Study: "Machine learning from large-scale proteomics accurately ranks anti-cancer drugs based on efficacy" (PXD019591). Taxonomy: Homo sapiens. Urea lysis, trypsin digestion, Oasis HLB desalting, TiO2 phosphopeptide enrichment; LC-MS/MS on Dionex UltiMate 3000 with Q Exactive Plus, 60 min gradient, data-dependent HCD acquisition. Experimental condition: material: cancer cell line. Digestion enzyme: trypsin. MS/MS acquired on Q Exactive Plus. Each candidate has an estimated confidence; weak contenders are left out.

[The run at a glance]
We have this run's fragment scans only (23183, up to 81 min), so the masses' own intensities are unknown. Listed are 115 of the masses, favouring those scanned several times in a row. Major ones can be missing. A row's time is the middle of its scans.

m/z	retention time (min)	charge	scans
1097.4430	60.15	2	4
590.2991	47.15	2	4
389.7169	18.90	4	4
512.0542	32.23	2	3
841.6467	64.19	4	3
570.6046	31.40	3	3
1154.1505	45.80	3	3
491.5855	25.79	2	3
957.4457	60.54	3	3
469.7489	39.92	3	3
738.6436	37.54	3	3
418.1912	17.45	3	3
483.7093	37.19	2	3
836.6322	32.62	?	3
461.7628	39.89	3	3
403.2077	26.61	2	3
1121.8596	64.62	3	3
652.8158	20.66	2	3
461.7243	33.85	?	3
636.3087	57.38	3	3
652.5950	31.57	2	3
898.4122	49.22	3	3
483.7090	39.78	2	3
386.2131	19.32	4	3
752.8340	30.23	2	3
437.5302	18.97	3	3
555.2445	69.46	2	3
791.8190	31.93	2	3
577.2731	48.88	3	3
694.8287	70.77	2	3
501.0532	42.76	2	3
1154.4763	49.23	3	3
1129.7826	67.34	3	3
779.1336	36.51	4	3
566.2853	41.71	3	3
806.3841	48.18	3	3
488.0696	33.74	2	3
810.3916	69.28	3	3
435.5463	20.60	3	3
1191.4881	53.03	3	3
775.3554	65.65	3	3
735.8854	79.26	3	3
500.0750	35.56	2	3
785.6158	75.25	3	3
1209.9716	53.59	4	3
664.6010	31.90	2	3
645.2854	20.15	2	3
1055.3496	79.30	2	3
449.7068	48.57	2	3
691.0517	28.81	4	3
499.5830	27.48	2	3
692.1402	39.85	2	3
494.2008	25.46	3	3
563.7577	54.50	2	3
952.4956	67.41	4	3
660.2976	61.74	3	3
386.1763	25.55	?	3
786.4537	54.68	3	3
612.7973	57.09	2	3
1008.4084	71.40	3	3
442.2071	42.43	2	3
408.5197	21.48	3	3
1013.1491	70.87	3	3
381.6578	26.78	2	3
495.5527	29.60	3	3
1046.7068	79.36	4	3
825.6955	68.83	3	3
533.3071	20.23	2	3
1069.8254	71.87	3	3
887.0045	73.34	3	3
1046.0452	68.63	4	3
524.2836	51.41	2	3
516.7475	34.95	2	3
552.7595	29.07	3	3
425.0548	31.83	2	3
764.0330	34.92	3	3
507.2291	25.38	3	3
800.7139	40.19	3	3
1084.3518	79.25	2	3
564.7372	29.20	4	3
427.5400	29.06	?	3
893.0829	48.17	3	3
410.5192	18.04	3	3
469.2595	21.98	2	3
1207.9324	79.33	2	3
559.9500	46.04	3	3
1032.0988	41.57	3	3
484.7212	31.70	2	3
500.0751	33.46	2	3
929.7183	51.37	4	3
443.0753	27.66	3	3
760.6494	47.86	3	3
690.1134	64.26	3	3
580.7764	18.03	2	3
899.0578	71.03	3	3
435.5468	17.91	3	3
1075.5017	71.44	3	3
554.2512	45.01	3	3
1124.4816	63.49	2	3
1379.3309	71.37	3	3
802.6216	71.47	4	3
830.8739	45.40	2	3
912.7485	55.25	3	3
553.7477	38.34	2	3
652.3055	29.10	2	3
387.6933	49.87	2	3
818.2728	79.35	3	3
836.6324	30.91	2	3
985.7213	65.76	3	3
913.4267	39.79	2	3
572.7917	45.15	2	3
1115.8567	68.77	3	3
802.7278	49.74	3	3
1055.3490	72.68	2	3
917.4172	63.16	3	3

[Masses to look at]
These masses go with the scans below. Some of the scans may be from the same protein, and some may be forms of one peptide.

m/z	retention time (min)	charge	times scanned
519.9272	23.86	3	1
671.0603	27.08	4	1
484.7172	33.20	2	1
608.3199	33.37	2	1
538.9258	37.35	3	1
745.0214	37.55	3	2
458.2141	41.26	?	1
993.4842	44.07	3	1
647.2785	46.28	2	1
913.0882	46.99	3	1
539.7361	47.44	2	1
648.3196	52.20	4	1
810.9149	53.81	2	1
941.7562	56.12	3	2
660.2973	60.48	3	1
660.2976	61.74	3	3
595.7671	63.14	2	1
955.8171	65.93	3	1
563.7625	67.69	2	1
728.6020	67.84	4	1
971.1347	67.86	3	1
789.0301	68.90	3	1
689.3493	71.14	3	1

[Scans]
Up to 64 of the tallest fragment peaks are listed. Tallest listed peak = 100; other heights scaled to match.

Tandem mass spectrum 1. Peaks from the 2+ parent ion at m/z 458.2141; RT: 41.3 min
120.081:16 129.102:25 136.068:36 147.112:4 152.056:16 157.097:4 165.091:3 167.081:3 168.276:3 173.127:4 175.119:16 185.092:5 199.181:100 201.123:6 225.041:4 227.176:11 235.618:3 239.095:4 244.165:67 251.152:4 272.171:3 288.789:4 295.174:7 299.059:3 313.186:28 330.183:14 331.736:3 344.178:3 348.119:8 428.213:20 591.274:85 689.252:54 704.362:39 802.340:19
Putative peptide: LLYDS(ph)PK
Certainty: probable
Labelled peaks:
120.081 16 ?
129.102 25 y1-H2O
136.068 36 ?
147.112 4 y1
152.056 16 ?
157.097 4 ?
165.091 3 ?
167.081 3 ?
168.276 3 ?
173.127 4 ?
175.119 16 ?
185.092 5 ?
199.181 100 a2
201.123 6 ?
225.041 4 ?
227.176 11 b2
235.618 3 ?
239.095 4 ?
244.165 67 y2
251.152 4 ?
272.171 3 ?
288.789 4 ?
295.174 7 ?
299.059 3 ?
313.186 28 y3-H3PO4
330.183 14 ?
331.736 3 ?
344.178 3 ?
348.119 8 ?
428.213 20 y4-H3PO4
591.274 85 y5-H3PO4
689.252 54 y5
704.362 39 y6-H3PO4
802.340 19 y6

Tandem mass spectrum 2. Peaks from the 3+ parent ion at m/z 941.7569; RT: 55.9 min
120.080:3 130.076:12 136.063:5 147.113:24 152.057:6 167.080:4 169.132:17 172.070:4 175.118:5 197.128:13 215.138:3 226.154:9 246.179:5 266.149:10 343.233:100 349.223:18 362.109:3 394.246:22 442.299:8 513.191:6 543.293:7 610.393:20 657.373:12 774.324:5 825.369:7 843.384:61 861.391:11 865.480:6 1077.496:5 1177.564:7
Putative peptide: unknown

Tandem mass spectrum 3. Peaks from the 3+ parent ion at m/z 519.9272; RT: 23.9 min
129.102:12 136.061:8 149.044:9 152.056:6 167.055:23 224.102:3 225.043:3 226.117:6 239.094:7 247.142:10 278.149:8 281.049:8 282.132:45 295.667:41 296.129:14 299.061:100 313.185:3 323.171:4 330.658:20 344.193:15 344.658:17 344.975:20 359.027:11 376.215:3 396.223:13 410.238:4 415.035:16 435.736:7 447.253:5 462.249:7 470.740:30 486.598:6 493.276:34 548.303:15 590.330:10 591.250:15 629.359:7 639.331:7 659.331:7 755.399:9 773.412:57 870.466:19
Putative peptide: SKT(ph)PPPPPQTAQTK
Certainty: possible
Also possible: S(ph)KTPPPPPQTAQTK [unlikely]
Localization is not certain.
Labelled peaks for the first candidate:
129.102 12 y1-H2O
136.061 8 ?
149.044 9 ?
152.056 6 ?
167.055 23 ?
224.102 3 ?
225.043 3 ?
226.117 6 internal PQ
239.094 7 b4-NH3++
247.142 10 b5-H3PO4++
278.149 8 ?
281.049 8 ?
282.132 45 ?
295.667 41 b6-H3PO4++
296.129 14 b5++
299.061 100 ?
313.185 3 ?
323.171 4 internal PPQ
330.658 20 ?
344.193 15 b7-H3PO4++
344.658 17 b6++
344.975 20 ?
359.027 11 ?
376.215 3 y3
396.223 13 b4-H3PO4
410.238 4 ?
415.035 16 ?
435.736 7 y8++
447.253 5 y4
462.249 7 ?
470.740 30 ?
486.598 6 ?
493.276 34 b5-H3PO4
548.303 15 y5
590.330 10 b6-H3PO4
591.250 15 b5
629.359 7 ?
639.331 7 ?
659.331 7 y6-NH3
755.399 9 y7-H2O
773.412 57 y7
870.466 19 y8

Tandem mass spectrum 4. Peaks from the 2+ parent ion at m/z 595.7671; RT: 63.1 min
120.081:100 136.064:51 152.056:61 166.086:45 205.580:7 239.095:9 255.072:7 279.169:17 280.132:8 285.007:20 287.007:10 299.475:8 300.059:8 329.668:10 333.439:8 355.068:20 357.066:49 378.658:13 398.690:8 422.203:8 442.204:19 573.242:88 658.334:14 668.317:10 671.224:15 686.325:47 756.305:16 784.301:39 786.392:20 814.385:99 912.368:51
Putative peptide: S(ph)RESMIQLF
Certainty: possible
Also possible: SRES(ph)MIQLF [possible]
Localization is not certain.
Labelled peaks for the first candidate:
120.081 100 immonium F
136.064 51 ?
152.056 61 ?
166.086 45 y1
205.580 7 ?
239.095 9 ?
255.072 7 ?
279.169 17 y2
280.132 8 ?
285.007 20 ?
287.007 10 ?
299.475 8 ?
300.059 8 ?
329.668 10 ?
333.439 8 ?
355.068 20 ?
357.066 49 ?
378.658 13 ?
398.690 8 ?
422.203 8 ?
442.204 19 b4-H3PO4
573.242 88 b5-H3PO4
658.334 14 ?
668.317 10 ?
671.224 15 b5
686.325 47 b6-H3PO4
756.305 16 a6
784.301 39 b6
786.392 20 ?
814.385 99 b7-H3PO4
912.368 51 b7

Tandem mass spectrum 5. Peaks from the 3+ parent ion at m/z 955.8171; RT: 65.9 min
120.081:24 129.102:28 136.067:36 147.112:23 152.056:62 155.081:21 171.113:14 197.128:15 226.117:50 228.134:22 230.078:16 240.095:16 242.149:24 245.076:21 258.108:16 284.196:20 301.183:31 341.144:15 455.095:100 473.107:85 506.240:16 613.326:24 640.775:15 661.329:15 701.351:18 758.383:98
Putative peptide: no peptide assigned

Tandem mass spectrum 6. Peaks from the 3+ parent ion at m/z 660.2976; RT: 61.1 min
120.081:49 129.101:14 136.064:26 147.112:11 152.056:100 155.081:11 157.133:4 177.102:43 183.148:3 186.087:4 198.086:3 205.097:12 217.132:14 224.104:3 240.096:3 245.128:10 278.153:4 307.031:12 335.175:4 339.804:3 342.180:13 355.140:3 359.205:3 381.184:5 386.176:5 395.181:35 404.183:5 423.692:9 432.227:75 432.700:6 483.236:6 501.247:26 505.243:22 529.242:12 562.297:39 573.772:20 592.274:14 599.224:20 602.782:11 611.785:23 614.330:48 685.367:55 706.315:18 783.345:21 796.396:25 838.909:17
Putative peptide: GFPPFYSNTGQAIS(ph)PGMK
Certainty: confident
Labelled peaks:
120.081 49 immonium F
129.101 14 y1-H2O
136.064 26 ?
147.112 11 y1
152.056 100 ?
155.081 11 internal PG
157.133 4 ?
177.102 43 a2
183.148 3 ?
186.087 4 internal GQ
198.086 3 ?
205.097 12 b2
217.132 14 internal FP-CO
224.104 3 ?
240.096 3 ?
245.128 10 internal FP
278.153 4 y2
307.031 12 ?
335.175 4 y3
339.804 3 ?
342.180 13 internal FPP
355.140 3 ?
359.205 3 ?
381.184 5 ?
386.176 5 ?
395.181 35 ?
404.183 5 ?
423.692 9 ?
432.227 75 y4
432.700 6 ?
483.236 6 ?
501.247 26 y5-H3PO4
505.243 22 internal PPFY
529.242 12 ?
562.297 39 ?
573.772 20 ?
592.274 14 internal PPFYS
599.224 20 y5
602.782 11 ?
611.785 23 ?
614.330 48 y6-H3PO4
685.367 55 y7-H3PO4
706.315 18 internal PPFYSN
783.345 21 y7
796.396 25 ?
838.909 17 y16-H3PO4++

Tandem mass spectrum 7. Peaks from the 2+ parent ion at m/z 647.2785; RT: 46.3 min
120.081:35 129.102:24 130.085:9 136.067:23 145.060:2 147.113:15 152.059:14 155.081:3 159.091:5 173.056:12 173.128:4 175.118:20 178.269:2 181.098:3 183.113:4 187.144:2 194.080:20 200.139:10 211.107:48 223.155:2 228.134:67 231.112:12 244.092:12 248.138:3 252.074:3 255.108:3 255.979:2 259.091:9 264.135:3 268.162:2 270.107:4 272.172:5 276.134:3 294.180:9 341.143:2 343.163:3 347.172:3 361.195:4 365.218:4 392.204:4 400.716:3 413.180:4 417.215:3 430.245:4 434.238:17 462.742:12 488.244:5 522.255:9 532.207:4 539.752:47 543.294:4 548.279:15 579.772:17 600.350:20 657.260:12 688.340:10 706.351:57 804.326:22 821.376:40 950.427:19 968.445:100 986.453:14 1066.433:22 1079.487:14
Putative peptide: VQFDGTNS(ph)AFK
Certainty: confident
Labelled peaks:
120.081 35 immonium F
129.102 24 y1-H2O
130.085 9 y1-NH3
136.067 23 ?
145.060 2 internal DG-CO
147.113 15 y1
152.059 14 ?
155.081 3 ?
159.091 5 ?
173.056 12 internal DG
173.128 4 ?
175.118 20 ?
178.269 2 ?
181.098 3 ?
183.113 4 ?
187.144 2 ?
194.080 20 ?
200.139 10 a2
211.107 48 b2-NH3
223.155 2 ?
228.134 67 b2
231.112 12 ?
244.092 12 ?
248.138 3 internal QF-CO
252.074 3 ?
255.108 3 ?
255.979 2 ?
259.091 9 ?
264.135 3 ?
268.162 2 ?
270.107 4 ?
272.172 5 ?
276.134 3 internal QF
294.180 9 y2
341.143 2 ?
343.163 3 ?
347.172 3 ?
361.195 4 ?
365.218 4 y3
392.204 4 ?
400.716 3 ?
413.180 4 ?
417.215 3 ?
430.245 4 ?
434.238 17 y4-H3PO4
462.742 12 ?
488.244 5 ?
522.255 9 ?
532.207 4 ?
539.752 47 ?
543.294 4 ?
548.279 15 y5-H3PO4
579.772 17 ?
600.350 20 ?
657.260 12 ?
688.340 10 ?
706.351 57 y7-H3PO4
804.326 22 y7
821.376 40 y8-H3PO4
950.427 19 ?
968.445 100 y9-H3PO4
986.453 14 ?
1066.433 22 ?
1079.487 14 ?

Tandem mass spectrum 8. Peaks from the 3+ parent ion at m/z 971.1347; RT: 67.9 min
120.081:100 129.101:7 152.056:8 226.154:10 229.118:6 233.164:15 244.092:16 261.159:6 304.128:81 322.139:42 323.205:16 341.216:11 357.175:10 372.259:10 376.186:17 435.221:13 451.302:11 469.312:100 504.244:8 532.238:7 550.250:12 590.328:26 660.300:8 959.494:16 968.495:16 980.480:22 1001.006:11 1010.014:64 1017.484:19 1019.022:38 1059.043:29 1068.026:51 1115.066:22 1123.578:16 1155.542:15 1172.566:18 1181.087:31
Putative peptide: SSFLDQVTGFLGEHGQLDGLSSS(ph)PPKK
Certainty: likely
Also possible: SSFLDQVTGFLGEHGQLDGLS(ph)SSPPKK [unlikely]; SSFLDQVTGFLGEHGQLDGLSS(ph)SPPKK [unlikely]
Localization is not certain.
Labelled peaks for the first candidate:
120.081 100 immonium F
129.101 7 y1-H2O
152.056 8 ?
226.154 10 internal PK
229.118 6 internal LD
233.164 15 internal FL-CO
244.092 16 internal DQ
261.159 6 internal FL
304.128 81 b3-H2O
322.139 42 b3
323.205 16 internal PPK
341.216 11 ?
357.175 10 internal LDQ
372.259 10 y3
376.186 17 internal FLD
435.221 13 b4
451.302 11 y4-H2O
469.312 100 y4
504.244 8 internal FLDQ
532.238 7 b5-H2O
550.250 12 b5
590.328 26 ?
660.300 8 b6-H2O
959.494 16 ?
968.495 16 y19-H3PO4++
980.480 22 y9
1001.006 11 ?
1010.014 64 ?
1017.484 19 y19++
1019.022 38 y20-H3PO4++
1059.043 29 ?
1068.026 51 ?
1115.066 22 ?
1123.578 16 ?
1155.542 15 ?
1172.566 18 y22-H2O++
1181.087 31 ?

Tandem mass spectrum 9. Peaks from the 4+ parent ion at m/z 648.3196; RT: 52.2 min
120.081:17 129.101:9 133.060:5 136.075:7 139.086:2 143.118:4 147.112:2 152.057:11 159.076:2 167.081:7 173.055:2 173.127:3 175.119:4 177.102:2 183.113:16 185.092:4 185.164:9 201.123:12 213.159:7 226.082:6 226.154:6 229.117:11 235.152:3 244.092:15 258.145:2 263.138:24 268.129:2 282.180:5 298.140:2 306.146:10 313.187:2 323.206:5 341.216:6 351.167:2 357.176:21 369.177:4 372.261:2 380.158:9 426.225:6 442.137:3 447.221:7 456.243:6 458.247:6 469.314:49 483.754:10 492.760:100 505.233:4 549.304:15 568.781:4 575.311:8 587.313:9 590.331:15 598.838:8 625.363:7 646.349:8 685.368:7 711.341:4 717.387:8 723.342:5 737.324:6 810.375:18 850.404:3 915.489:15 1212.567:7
Putative peptide: LDQVTGFLGEHGQLDGLSSS(ph)PPKK
Certainty: likely
Also possible: LDQVTGFLGEHGQLDGLSS(ph)SPPKK [unlikely]
Localization is not certain.
Labelled peaks for the first candidate:
120.081 17 immonium F
129.101 9 y1-H2O
133.060 5 ?
136.075 7 ?
139.086 2 ?
143.118 4 ?
147.112 2 y1
152.057 11 ?
159.076 2 ?
167.081 7 ?
173.055 2 ?
173.127 3 ?
175.119 4 ?
177.102 2 ?
183.113 16 ?
185.092 4 ?
185.164 9 ?
201.123 12 a2
213.159 7 ?
226.082 6 ?
226.154 6 ?
229.117 11 b2
235.152 3 ?
244.092 15 ?
258.145 2 internal VTG
263.138 24 ?
268.129 2 ?
282.180 5 ?
298.140 2 ?
306.146 10 internal TGF
313.187 2 y6-H3PO4++
323.206 5 internal PPK
341.216 6 ?
351.167 2 ?
357.176 21 b3
369.177 4 ?
372.261 2 y3
380.158 9 ?
426.225 6 ?
442.137 3 ?
447.221 7 internal FLGE
456.243 6 b4
458.247 6 ?
469.314 49 y4
483.754 10 ?
492.760 100 ?
505.233 4 ?
549.304 15 ?
568.781 4 ?
575.311 8 ?
587.313 9 ?
590.331 15 ?
598.838 8 ?
625.363 7 y6-H3PO4
646.349 8 ?
685.368 7 ?
711.341 4 ?
717.387 8 ?
723.342 5 y6
737.324 6 ?
810.375 18 y7
850.404 3 ?
915.489 15 ?
1212.567 7 ?

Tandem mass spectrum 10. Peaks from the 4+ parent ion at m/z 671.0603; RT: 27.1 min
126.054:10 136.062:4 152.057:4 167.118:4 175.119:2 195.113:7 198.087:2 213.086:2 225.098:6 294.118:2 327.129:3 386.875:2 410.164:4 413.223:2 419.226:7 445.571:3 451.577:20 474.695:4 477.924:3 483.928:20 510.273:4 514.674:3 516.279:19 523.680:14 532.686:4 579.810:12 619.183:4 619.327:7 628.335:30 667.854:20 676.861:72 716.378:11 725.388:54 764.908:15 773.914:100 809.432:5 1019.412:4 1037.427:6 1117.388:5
Putative peptide: SHS(ph)GTSPDNTAPPPPPPRPQPSHSR
Certainty: possible
Also possible: SHSGTS(ph)PDNTAPPPPPPRPQPSHSR [unlikely]; SHSGT(ph)SPDNTAPPPPPPRPQPSHSR [unlikely]
Localization is not certain.
Labelled peaks for the first candidate:
126.054 10 ?
136.062 4 ?
152.057 4 ?
167.118 4 internal PP-CO
175.119 2 y1
195.113 7 internal PP
198.087 2 ?
213.086 2 internal PD
225.098 6 b2
294.118 2 b3-H3PO4
327.129 3 internal PDN
386.875 2 y10+++
410.164 4 ?
413.223 2 ?
419.226 7 y11+++
445.571 3 ?
451.577 20 y12+++
474.695 4 ?
477.924 3 ?
483.928 20 y13+++
510.273 4 ?
514.674 3 ?
516.279 19 y14+++
523.680 14 b10-H2O++
532.686 4 b10++
579.810 12 y10++
619.183 4 b6-H2O
619.327 7 y11-H2O++
628.335 30 y11++
667.854 20 y12-H2O++
676.861 72 y12++
716.378 11 y13-H2O++
725.388 54 y13++
764.908 15 y14-H2O++
773.914 100 y14++
809.432 5 y15++
1019.412 4 ?
1037.427 6 b11-H3PO4
1117.388 5 b11-H2O

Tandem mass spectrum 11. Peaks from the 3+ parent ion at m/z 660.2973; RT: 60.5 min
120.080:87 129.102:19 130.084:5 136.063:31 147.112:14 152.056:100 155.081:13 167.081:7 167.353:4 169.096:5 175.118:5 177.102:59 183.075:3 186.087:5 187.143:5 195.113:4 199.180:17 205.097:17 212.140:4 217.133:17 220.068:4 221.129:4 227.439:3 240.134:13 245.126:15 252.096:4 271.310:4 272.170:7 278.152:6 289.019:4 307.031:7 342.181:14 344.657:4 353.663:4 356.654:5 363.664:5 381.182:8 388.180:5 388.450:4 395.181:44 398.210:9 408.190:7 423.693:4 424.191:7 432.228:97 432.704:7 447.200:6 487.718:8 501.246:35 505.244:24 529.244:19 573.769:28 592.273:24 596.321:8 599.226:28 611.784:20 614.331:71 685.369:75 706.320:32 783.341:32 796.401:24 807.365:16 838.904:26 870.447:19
The same precursor as scan 6. Recurring here: scan 6's b2, y1, y2, y4, y5 and y7.
Putative peptide: GFPPFYSNTGQAIS(ph)PGMK
Certainty: confident
Labelled peaks:
120.080 87 immonium F
129.102 19 y1-H2O
130.084 5 y1-NH3
136.063 31 ?
147.112 14 y1
152.056 100 ?
155.081 13 internal PG
167.081 7 ?
167.353 4 ?
169.096 5 ?
175.118 5 ?
177.102 59 a2
183.075 3 ?
186.087 5 internal GQ
187.143 5 ?
195.113 4 internal PP
199.180 17 ?
205.097 17 b2
212.140 4 ?
217.133 17 internal FP-CO
220.068 4 ?
221.129 4 ?
227.439 3 ?
240.134 13 ?
245.126 15 internal FP
252.096 4 ?
271.310 4 ?
272.170 7 ?
278.152 6 y2
289.019 4 ?
307.031 7 ?
342.181 14 internal FPP
344.657 4 ?
353.663 4 ?
356.654 5 y6++
363.664 5 ?
381.182 8 ?
388.180 5 ?
388.450 4 ?
395.181 44 ?
398.210 9 ?
408.190 7 internal PFY
423.693 4 ?
424.191 7 ?
432.228 97 y4
432.704 7 ?
447.200 6 y8-H2O++
487.718 8 ?
501.246 35 y5-H3PO4
505.244 24 internal PPFY
529.244 19 ?
573.769 28 ?
592.273 24 y11++
596.321 8 ?
599.226 28 y5
611.784 20 ?
614.331 71 y6-H3PO4
685.369 75 y7-H3PO4
706.320 32 internal PPFYSN
783.341 32 y7
796.401 24 ?
807.365 16 ?
838.904 26 y16-H3PO4++
870.447 19 y9-H3PO4

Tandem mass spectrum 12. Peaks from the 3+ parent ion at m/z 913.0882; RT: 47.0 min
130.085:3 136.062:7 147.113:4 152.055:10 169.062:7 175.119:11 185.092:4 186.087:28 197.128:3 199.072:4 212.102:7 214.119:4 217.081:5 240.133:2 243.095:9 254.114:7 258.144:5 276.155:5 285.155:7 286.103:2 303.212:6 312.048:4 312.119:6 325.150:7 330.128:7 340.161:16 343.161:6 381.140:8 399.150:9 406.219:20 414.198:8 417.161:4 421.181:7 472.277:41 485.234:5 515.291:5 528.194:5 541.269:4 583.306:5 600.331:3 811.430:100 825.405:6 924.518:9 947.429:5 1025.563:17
Putative peptide: GQVSQETLSEEASS(ph)QATLPNQPVEK
Certainty: unlikely
Also possible: GQVSQETLSEEAS(ph)SQATLPNQPVEK [unlikely]; GQVS(ph)QETLSEEASSQATLPNQPVEK [unlikely]; GQVSQET(ph)LSEEASSQATLPNQPVEK [unlikely]
Localization is not certain.
Labelled peaks for the first candidate:
130.085 3 y1-NH3
136.062 7 ?
147.113 4 y1
152.055 10 ?
169.062 7 b2-NH3
175.119 11 ?
185.092 4 ?
186.087 28 b2
197.128 3 internal PV
199.072 4 internal SE-H2O
212.102 7 internal PN
214.119 4 ?
217.081 5 internal SE
240.133 2 ?
243.095 9 ?
254.114 7 ?
258.144 5 y2-H2O
276.155 5 y2
285.155 7 b3
286.103 2 ?
303.212 6 ?
312.048 4 ?
312.119 6 internal EEA-H2O
325.150 7 ?
330.128 7 internal EEA
340.161 16 internal PNQ
343.161 6 ?
381.140 8 ?
399.150 9 ?
406.219 20 y7++
414.198 8 ?
417.161 4 internal SEEA
421.181 7 ?
472.277 41 y4
485.234 5 ?
515.291 5 ?
528.194 5 ?
541.269 4 ?
583.306 5 y5-NH3
600.331 3 y5
811.430 100 y7
825.405 6 b8-H2O
924.518 9 y8
947.429 5 ?
1025.563 17 y9

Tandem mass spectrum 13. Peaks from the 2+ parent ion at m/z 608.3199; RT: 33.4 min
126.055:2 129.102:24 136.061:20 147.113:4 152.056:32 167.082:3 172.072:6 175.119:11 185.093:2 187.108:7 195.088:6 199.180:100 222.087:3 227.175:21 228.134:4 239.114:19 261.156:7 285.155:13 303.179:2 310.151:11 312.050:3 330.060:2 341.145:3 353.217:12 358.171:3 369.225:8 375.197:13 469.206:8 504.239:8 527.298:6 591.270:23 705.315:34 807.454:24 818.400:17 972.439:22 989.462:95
Putative peptide: LIGNLNSENNK
Certainty: confident
Labelled peaks:
126.055 2 ?
129.102 24 y1-H2O
136.061 20 ?
147.113 4 y1
152.056 32 ?
167.082 3 ?
172.072 6 internal GN
175.119 11 ?
185.093 2 ?
187.108 7 ?
195.088 6 ?
199.180 100 a2
222.087 3 ?
227.175 21 b2
228.134 4 internal NL
239.114 19 ?
261.156 7 y2
285.155 13 internal IGN
303.179 2 ?
310.151 11 ?
312.050 3 ?
330.060 2 ?
341.145 3 ?
353.217 12 ?
358.171 3 y3-NH3
369.225 8 ?
375.197 13 y3
469.206 8 ?
504.239 8 y4
527.298 6 ?
591.270 23 y5
705.315 34 y6
807.454 24 ?
818.400 17 y7
972.439 22 y9-NH3
989.462 95 y9

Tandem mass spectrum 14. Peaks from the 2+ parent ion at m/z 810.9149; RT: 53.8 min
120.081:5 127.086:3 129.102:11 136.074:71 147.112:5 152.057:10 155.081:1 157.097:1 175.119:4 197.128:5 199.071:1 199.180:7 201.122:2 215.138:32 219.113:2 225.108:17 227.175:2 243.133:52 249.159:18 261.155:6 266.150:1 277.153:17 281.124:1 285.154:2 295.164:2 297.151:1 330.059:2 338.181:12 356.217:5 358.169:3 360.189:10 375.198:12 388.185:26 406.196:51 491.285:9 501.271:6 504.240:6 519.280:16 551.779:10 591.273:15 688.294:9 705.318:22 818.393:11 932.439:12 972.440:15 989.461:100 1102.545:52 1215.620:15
Against scan 13, this peptide measures about 405.19 Da heavier. Recurring here: scan 13's y1, y2, y3, y4, y5, y6, y7 and y9.
Putative peptide: ELYLIGNLNSENNK
Certainty: confident
Labelled peaks:
120.081 5 ?
127.086 3 ?
129.102 11 y1-H2O
136.074 71 immonium Y
147.112 5 y1
152.057 10 ?
155.081 1 ?
157.097 1 ?
175.119 4 ?
197.128 5 ?
199.071 1 ?
199.180 7 internal LI-CO
201.122 2 ?
215.138 32 a2
219.113 2 ?
225.108 17 ?
227.175 2 internal LI
243.133 52 b2
249.159 18 internal LY-CO
261.155 6 y2
266.150 1 ?
277.153 17 internal LY
281.124 1 ?
285.154 2 internal IGN
295.164 2 ?
297.151 1 ?
330.059 2 ?
338.181 12 ?
356.217 5 ?
358.169 3 y3-NH3
360.189 10 ?
375.198 12 y3
388.185 26 b3-H2O
406.196 51 b3
491.285 9 a4
501.271 6 b4-H2O
504.240 6 y4
519.280 16 b4
551.779 10 y10++
591.273 15 y5
688.294 9 y6-NH3
705.318 22 y6
818.393 11 y7
932.439 12 y8
972.440 15 y9-NH3
989.461 100 y9
1102.545 52 y10
1215.620 15 y11

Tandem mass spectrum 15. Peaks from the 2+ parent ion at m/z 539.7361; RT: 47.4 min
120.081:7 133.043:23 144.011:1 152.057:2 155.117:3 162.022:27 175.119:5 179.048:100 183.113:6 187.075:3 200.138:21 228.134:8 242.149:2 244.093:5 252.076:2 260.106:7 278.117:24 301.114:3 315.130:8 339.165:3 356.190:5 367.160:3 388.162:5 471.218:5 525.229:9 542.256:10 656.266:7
Putative peptide: NLQDAMQVC(cam)
Certainty: confident
Labelled peaks:
120.081 7 ?
133.043 23 immonium C(cam)
144.011 1 ?
152.057 2 ?
155.117 3 ?
162.022 27 ?
175.119 5 ?
179.048 100 y1
183.113 6 ?
187.075 3 ?
200.138 21 a2
228.134 8 b2
242.149 2 internal LQ
244.093 5 internal QD
252.076 2 ?
260.106 7 y2-H2O
278.117 24 y2
301.114 3 ?
315.130 8 internal QDA
339.165 3 b3-NH3
356.190 5 b3
367.160 3 ?
388.162 5 y3-H2O
471.218 5 b4
525.229 9 b5-NH3
542.256 10 b5
656.266 7 b6-NH3

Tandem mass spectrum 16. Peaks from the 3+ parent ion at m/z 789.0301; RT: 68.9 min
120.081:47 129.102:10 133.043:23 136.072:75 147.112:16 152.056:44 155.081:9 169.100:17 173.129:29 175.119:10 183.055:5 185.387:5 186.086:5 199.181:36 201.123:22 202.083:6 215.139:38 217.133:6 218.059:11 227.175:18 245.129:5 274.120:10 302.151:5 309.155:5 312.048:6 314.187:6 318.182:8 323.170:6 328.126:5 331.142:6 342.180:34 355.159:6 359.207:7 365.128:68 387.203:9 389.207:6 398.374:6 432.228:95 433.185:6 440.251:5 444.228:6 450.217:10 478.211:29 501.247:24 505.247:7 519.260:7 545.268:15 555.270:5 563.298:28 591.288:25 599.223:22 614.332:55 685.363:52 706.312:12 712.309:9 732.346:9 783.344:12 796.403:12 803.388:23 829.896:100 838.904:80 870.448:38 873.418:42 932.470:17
Against scan 6, the neutral mass is about 386.20 Da heavier. The peaks in common include scan 6's y1, y4, y5 and y7. Moved by the same mass: that scan's b2 to 591.288 (b5 here).
Putative peptide: LLC(cam)GFPPFYSNTGQAIS(ph)PGMK
Certainty: confident
Labelled peaks:
120.081 47 immonium F
129.102 10 y1-H2O
133.043 23 immonium C(cam)
136.072 75 ?
147.112 16 y1
152.056 44 ?
155.081 9 internal PG
169.100 17 ?
173.129 29 ?
175.119 10 ?
183.055 5 ?
185.387 5 ?
186.086 5 internal GQ
199.181 36 a2
201.123 22 ?
202.083 6 internal SN
215.139 38 ?
217.133 6 internal FP-CO
218.059 11 internal C(cam)G
227.175 18 b2
245.129 5 internal FP
274.120 10 internal LC(cam)
302.151 5 internal GFP
309.155 5 ?
312.048 6 ?
314.187 6 ?
318.182 8 ?
323.170 6 ?
328.126 5 ?
331.142 6 internal LC(cam)G
342.180 34 internal FPP
355.159 6 ?
359.207 7 a3
365.128 68 internal C(cam)GF
387.203 9 b3
389.207 6 ?
398.374 6 ?
432.228 95 y4
433.185 6 ?
440.251 5 ?
444.228 6 b4
450.217 10 ?
478.211 29 internal LC(cam)GF
501.247 24 y5-H3PO4
505.247 7 internal PPFY
519.260 7 ?
545.268 15 ?
555.270 5 ?
563.298 28 a5
591.288 25 b5
599.223 22 y5
614.332 55 y6-H3PO4
685.363 52 y7-H3PO4
706.312 12 ?
712.309 9 y6
732.346 9 ?
783.344 12 y7
796.403 12 ?
803.388 23 ?
829.896 100 ?
838.904 80 y16-H3PO4++
870.448 38 y9-H3PO4
873.418 42 ?
932.470 17 b8

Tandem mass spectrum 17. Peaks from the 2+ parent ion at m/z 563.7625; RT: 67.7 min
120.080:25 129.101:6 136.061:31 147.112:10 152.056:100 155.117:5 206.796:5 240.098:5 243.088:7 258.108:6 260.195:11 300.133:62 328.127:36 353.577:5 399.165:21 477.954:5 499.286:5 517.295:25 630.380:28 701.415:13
Putative peptide: (pyro)-QS(ph)FALEQLK
Certainty: confident
Labelled peaks:
120.080 25 immonium F
129.101 6 y1-H2O
136.061 31 ?
147.112 10 y1
152.056 100 ?
155.117 5 ?
206.796 5 ?
240.098 5 internal EQ-H2O
243.088 7 ?
258.108 6 internal EQ
260.195 11 y2
300.133 62 ?
328.127 36 b3-H3PO4
353.577 5 ?
399.165 21 b4-H3PO4
477.954 5 ?
499.286 5 y4-H2O
517.295 25 y4
630.380 28 y5
701.415 13 y6

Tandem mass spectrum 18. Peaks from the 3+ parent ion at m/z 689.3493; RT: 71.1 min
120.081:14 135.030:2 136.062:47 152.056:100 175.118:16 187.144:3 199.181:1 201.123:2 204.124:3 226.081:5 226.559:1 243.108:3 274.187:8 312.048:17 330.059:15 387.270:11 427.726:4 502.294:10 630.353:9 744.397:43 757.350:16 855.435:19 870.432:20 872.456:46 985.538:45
Putative peptide: LSFS(ph)PENILIQNQDIVR
Certainty: probable
Labelled peaks:
120.081 14 immonium F
135.030 2 ?
136.062 47 ?
152.056 100 ?
175.118 16 y1
187.144 3 ?
199.181 1 ?
201.123 2 b2
204.124 3 ?
226.081 5 ?
226.559 1 ?
243.108 3 internal QN
274.187 8 y2
312.048 17 ?
330.059 15 ?
387.270 11 y3
427.726 4 y7-H2O++
502.294 10 y4
630.353 9 y5
744.397 43 y6
757.350 16 b7-H3PO4
855.435 19 y7-NH3
870.432 20 b8-H3PO4
872.456 46 y7
985.538 45 y8

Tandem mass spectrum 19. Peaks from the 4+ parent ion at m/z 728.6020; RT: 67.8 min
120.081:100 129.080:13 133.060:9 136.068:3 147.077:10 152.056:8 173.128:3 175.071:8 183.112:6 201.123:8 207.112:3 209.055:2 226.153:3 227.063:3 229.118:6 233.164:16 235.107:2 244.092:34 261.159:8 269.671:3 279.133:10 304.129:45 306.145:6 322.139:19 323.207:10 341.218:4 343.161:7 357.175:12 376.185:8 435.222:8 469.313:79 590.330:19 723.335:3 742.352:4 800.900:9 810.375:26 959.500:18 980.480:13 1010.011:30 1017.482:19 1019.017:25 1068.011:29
Putative peptide: SSFLDQVTGFLGEHGQLDGLSSS(ph)PPKK
Certainty: probable
Labelled peaks:
120.081 100 immonium F
129.080 13 ?
133.060 9 ?
136.068 3 ?
147.077 10 a2
152.056 8 ?
173.128 3 internal VT-CO
175.071 8 b2
183.112 6 internal VT-H2O
201.123 8 internal VT
207.112 3 internal SF-CO
209.055 2 ?
226.153 3 internal PK
227.063 3 ?
229.118 6 internal LD
233.164 16 internal FL-CO
235.107 2 internal SF
244.092 34 internal DQ
261.159 8 internal FL
269.671 3 y5-H3PO4++
279.133 10 ?
304.129 45 b3-H2O
306.145 6 internal TGF
322.139 19 b3
323.207 10 internal PPK
341.218 4 ?
343.161 7 internal DQV
357.175 12 internal LDQ
376.185 8 internal FLD
435.222 8 b4
469.313 79 y4
590.330 19 ?
723.335 3 ?
742.352 4 ?
800.900 9 ?
810.375 26 y7
959.500 18 ?
980.480 13 y9
1010.011 30 ?
1017.482 19 y19++
1019.017 25 y20-H3PO4++
1068.011 29 y20++

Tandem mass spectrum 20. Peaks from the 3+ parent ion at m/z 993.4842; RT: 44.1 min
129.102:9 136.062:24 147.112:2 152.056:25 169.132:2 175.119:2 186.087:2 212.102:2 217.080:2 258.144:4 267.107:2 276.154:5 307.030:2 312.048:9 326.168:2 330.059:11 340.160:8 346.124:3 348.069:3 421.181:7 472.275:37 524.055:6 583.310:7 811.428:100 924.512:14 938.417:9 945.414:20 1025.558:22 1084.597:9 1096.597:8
Putative peptide: LKGQVSQETLSEEAS(ph)SQATLPNQPVEK
Certainty: unlikely
Also possible: LKGQVSQETLSEEASS(ph)QATLPNQPVEK [unlikely]; LKGQVSQETLS(ph)EEASSQATLPNQPVEK [unlikely]
Localization is not certain.
Labelled peaks for the first candidate:
129.102 9 y1-H2O
136.062 24 ?
147.112 2 y1
152.056 25 ?
169.132 2 ?
175.119 2 ?
186.087 2 internal GQ
212.102 2 internal PN
217.080 2 internal SE
258.144 4 y2-H2O
267.107 2 ?
276.154 5 y2
307.030 2 ?
312.048 9 ?
326.168 2 internal PVE
330.059 11 ?
340.160 8 internal PNQ
346.124 3 internal SEE
348.069 3 ?
421.181 7 ?
472.275 37 y4
524.055 6 ?
583.310 7 y5-NH3
811.428 100 y7
924.512 14 y8
938.417 9 ?
945.414 20 ?
1025.558 22 y9
1084.597 9 b10
1096.597 8 y10

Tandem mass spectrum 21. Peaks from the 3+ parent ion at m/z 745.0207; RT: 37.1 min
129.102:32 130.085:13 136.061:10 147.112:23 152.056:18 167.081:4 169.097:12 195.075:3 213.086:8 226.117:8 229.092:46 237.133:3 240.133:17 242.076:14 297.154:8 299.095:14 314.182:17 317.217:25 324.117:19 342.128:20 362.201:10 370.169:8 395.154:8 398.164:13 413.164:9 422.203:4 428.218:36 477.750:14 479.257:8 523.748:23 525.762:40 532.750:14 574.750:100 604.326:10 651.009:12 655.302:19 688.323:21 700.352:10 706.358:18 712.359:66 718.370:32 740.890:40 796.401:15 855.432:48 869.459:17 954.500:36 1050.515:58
Putative peptide: S(ph)DGGVKEPQTTVVHNATDGIK
Certainty: confident
Labelled peaks:
129.102 32 y1-H2O
130.085 13 y1-NH3
136.061 10 ?
147.112 23 y1
152.056 18 ?
167.081 4 ?
169.097 12 ?
195.075 3 ?
213.086 8 ?
226.117 8 internal PQ
229.092 46 ?
237.133 3 internal VH
240.133 17 ?
242.076 14 b3-H3PO4
297.154 8 ?
299.095 14 b4-H3PO4
314.182 17 ?
317.217 25 y3
324.117 19 ?
342.128 20 ?
362.201 10 ?
370.169 8 ?
395.154 8 ?
398.164 13 b5-H3PO4
413.164 9 ?
422.203 4 ?
428.218 36 y8++
477.750 14 y9++
479.257 8 ?
523.748 23 ?
525.762 40 ?
532.750 14 ?
574.750 100 ?
604.326 10 y6
651.009 12 y19+++
655.302 19 b7-H3PO4
688.323 21 ?
700.352 10 y7-H2O
706.358 18 ?
712.359 66 precursor-H3PO4+++
718.370 32 y7
740.890 40 y14++
796.401 15 y15-H2O++
855.432 48 y8
869.459 17 y16++
954.500 36 y9
1050.515 58 ?

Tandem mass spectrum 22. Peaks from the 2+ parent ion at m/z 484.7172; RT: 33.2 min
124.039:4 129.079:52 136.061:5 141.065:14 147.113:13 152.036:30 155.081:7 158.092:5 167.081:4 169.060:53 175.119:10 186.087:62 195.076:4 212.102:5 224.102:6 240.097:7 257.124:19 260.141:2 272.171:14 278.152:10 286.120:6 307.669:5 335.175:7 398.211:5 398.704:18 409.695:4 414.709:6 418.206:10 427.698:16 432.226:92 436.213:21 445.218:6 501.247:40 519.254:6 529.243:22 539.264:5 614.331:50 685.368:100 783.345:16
Compared with scan 11, the neutral mass is about 1010.45 Da lighter. The peaks in common include that scan's y1, y2, y4 and y7.
Putative peptide: GQAIS(ph)PGMK
Certainty: confident
Labelled peaks:
124.039 4 ?
129.079 52 ?
136.061 5 ?
141.065 14 ?
147.113 13 y1
152.036 30 ?
155.081 7 internal PG
158.092 5 a2
167.081 4 ?
169.060 53 b2-NH3
175.119 10 ?
186.087 62 b2
195.076 4 ?
212.102 5 ?
224.102 6 ?
240.097 7 b3-NH3
257.124 19 b3
260.141 2 y2-H2O
272.171 14 ?
278.152 10 y2
286.120 6 internal PGM
307.669 5 y6-H3PO4++
335.175 7 y3
398.211 5 ?
398.704 18 ?
409.695 4 ?
414.709 6 ?
418.206 10 ?
427.698 16 ?
432.226 92 y4
436.213 21 ?
445.218 6 ?
501.247 40 y5-H3PO4
519.254 6 ?
529.243 22 ?
539.264 5 ?
614.331 50 y6-H3PO4
685.368 100 y7-H3PO4
783.345 16 y7

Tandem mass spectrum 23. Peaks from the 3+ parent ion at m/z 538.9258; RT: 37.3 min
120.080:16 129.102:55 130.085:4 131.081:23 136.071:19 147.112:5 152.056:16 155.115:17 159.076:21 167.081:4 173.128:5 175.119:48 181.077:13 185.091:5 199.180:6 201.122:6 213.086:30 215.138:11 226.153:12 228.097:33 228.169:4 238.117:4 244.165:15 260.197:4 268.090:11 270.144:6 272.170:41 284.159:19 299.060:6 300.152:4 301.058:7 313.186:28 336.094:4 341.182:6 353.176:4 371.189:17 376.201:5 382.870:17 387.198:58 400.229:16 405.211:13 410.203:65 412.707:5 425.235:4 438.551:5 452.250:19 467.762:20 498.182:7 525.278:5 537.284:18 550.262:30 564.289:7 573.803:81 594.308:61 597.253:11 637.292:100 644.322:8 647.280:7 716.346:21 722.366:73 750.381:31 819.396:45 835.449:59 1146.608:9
Putative peptide: LSTS(ph)PDVIQGHQPR
Certainty: possible
Also possible: LST(ph)SPDVIQGHQPR [unlikely]; LS(ph)TSPDVIQGHQPR [unlikely]
Localization is not certain.
Labelled peaks for the first candidate:
120.080 16 ?
129.102 55 ?
130.085 4 ?
131.081 23 ?
136.071 19 ?
147.112 5 ?
152.056 16 ?
155.115 17 ?
159.076 21 ?
167.081 4 ?
173.128 5 a2
175.119 48 y1
181.077 13 ?
185.091 5 ?
199.180 6 ?
201.122 6 b2
213.086 30 ?
215.138 11 ?
226.153 12 ?
228.097 33 ?
228.169 4 ?
238.117 4 ?
244.165 15 ?
260.197 4 ?
268.090 11 ?
270.144 6 ?
272.170 41 y2
284.159 19 b3-H2O
299.060 6 ?
300.152 4 ?
301.058 7 ?
313.186 28 ?
336.094 4 ?
341.182 6 ?
353.176 4 y6-NH3++
371.189 17 b4-H3PO4
376.201 5 ?
382.870 17 ?
387.198 58 ?
400.229 16 y3
405.211 13 ?
410.203 65 ?
412.707 5 ?
425.235 4 internal PDVI
438.551 5 ?
452.250 19 ?
467.762 20 y8++
498.182 7 ?
525.278 5 y9++
537.284 18 y4
550.262 30 ?
564.289 7 ?
573.803 81 y10++
594.308 61 y5
597.253 11 ?
637.292 100 ?
644.322 8 ?
647.280 7 ?
716.346 21 ?
722.366 73 y6
750.381 31 ?
819.396 45 ?
835.449 59 y7
1146.608 9 ?

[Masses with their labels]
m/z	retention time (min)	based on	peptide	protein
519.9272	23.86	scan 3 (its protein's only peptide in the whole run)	SKT(ph)PPPPPQTAQTK (site uncertain)	APC (rests on one peptide)
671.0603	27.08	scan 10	SHS(ph)GTSPDNTAPPPPPPRPQPSHSR (site uncertain)	REPS1
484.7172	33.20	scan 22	GQAIS(ph)PGMK	MAPKAPK3
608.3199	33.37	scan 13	LIGNLNSENNK	LRRC8D
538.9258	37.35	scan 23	LSTS(ph)PDVIQGHQPR (site uncertain)	UBE2J1
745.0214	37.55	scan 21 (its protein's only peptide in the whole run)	S(ph)DGGVKEPQTTVVHNATDGIK	CAMK2G (rests on one peptide)
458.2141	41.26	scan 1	LLYDS(ph)PK	MAPKAPK3
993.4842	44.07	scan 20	LKGQVSQETLSEEAS(ph)SQATLPNQPVEK (site uncertain)	FANCI
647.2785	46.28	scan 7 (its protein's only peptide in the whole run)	VQFDGTNS(ph)AFK	CKAP2 (rests on one peptide)
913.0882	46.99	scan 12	GQVSQETLSEEASS(ph)QATLPNQPVEK (only a guess)	FANCI, if the peptide is right
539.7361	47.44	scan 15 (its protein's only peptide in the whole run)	NLQDAMQVC(cam)	CCT3 (rests on one peptide)
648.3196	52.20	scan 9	LDQVTGFLGEHGQLDGLSSS(ph)PPKK (site uncertain)	UBXN7
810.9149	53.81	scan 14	ELYLIGNLNSENNK	LRRC8D
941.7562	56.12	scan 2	not assigned	-
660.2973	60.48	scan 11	GFPPFYSNTGQAIS(ph)PGMK	MAPKAPK3
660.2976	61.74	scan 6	GFPPFYSNTGQAIS(ph)PGMK	MAPKAPK3
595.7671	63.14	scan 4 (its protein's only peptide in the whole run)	S(ph)RESMIQLF (site uncertain)	ADSS2 (or a close relative) (rests on one peptide)
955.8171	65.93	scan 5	not assigned	-
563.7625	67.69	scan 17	(pyro)-QS(ph)FALEQLK	ARHGEF1
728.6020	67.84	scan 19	SSFLDQVTGFLGEHGQLDGLSSS(ph)PPKK	UBXN7
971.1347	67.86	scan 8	SSFLDQVTGFLGEHGQLDGLSSS(ph)PPKK (site uncertain)	UBXN7
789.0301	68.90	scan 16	LLC(cam)GFPPFYSNTGQAIS(ph)PGMK	MAPKAPK3
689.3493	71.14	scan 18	LSFS(ph)PENILIQNQDIVR	ICE1

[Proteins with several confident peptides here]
- Scans 1, 6, 11, 16 and 22: 4 peptides of MAP kinase-activated protein kinase 3 (MAPKAPK3, Q16644). These scans cover residues 74-80 and 235-255 of its 382 residues.
- Scans 8, 9 and 19: 2 peptides of UBX domain-containing protein 7 (UBXN7, O94888). These scans cover residues 248-274 of its 489 residues.
- Scans 13 and 14: 2 peptides of Volume-regulated anion channel subunit LRRC8D (LRRC8D, Q7L1W4). These scans cover residues 564-577 of its 858 residues.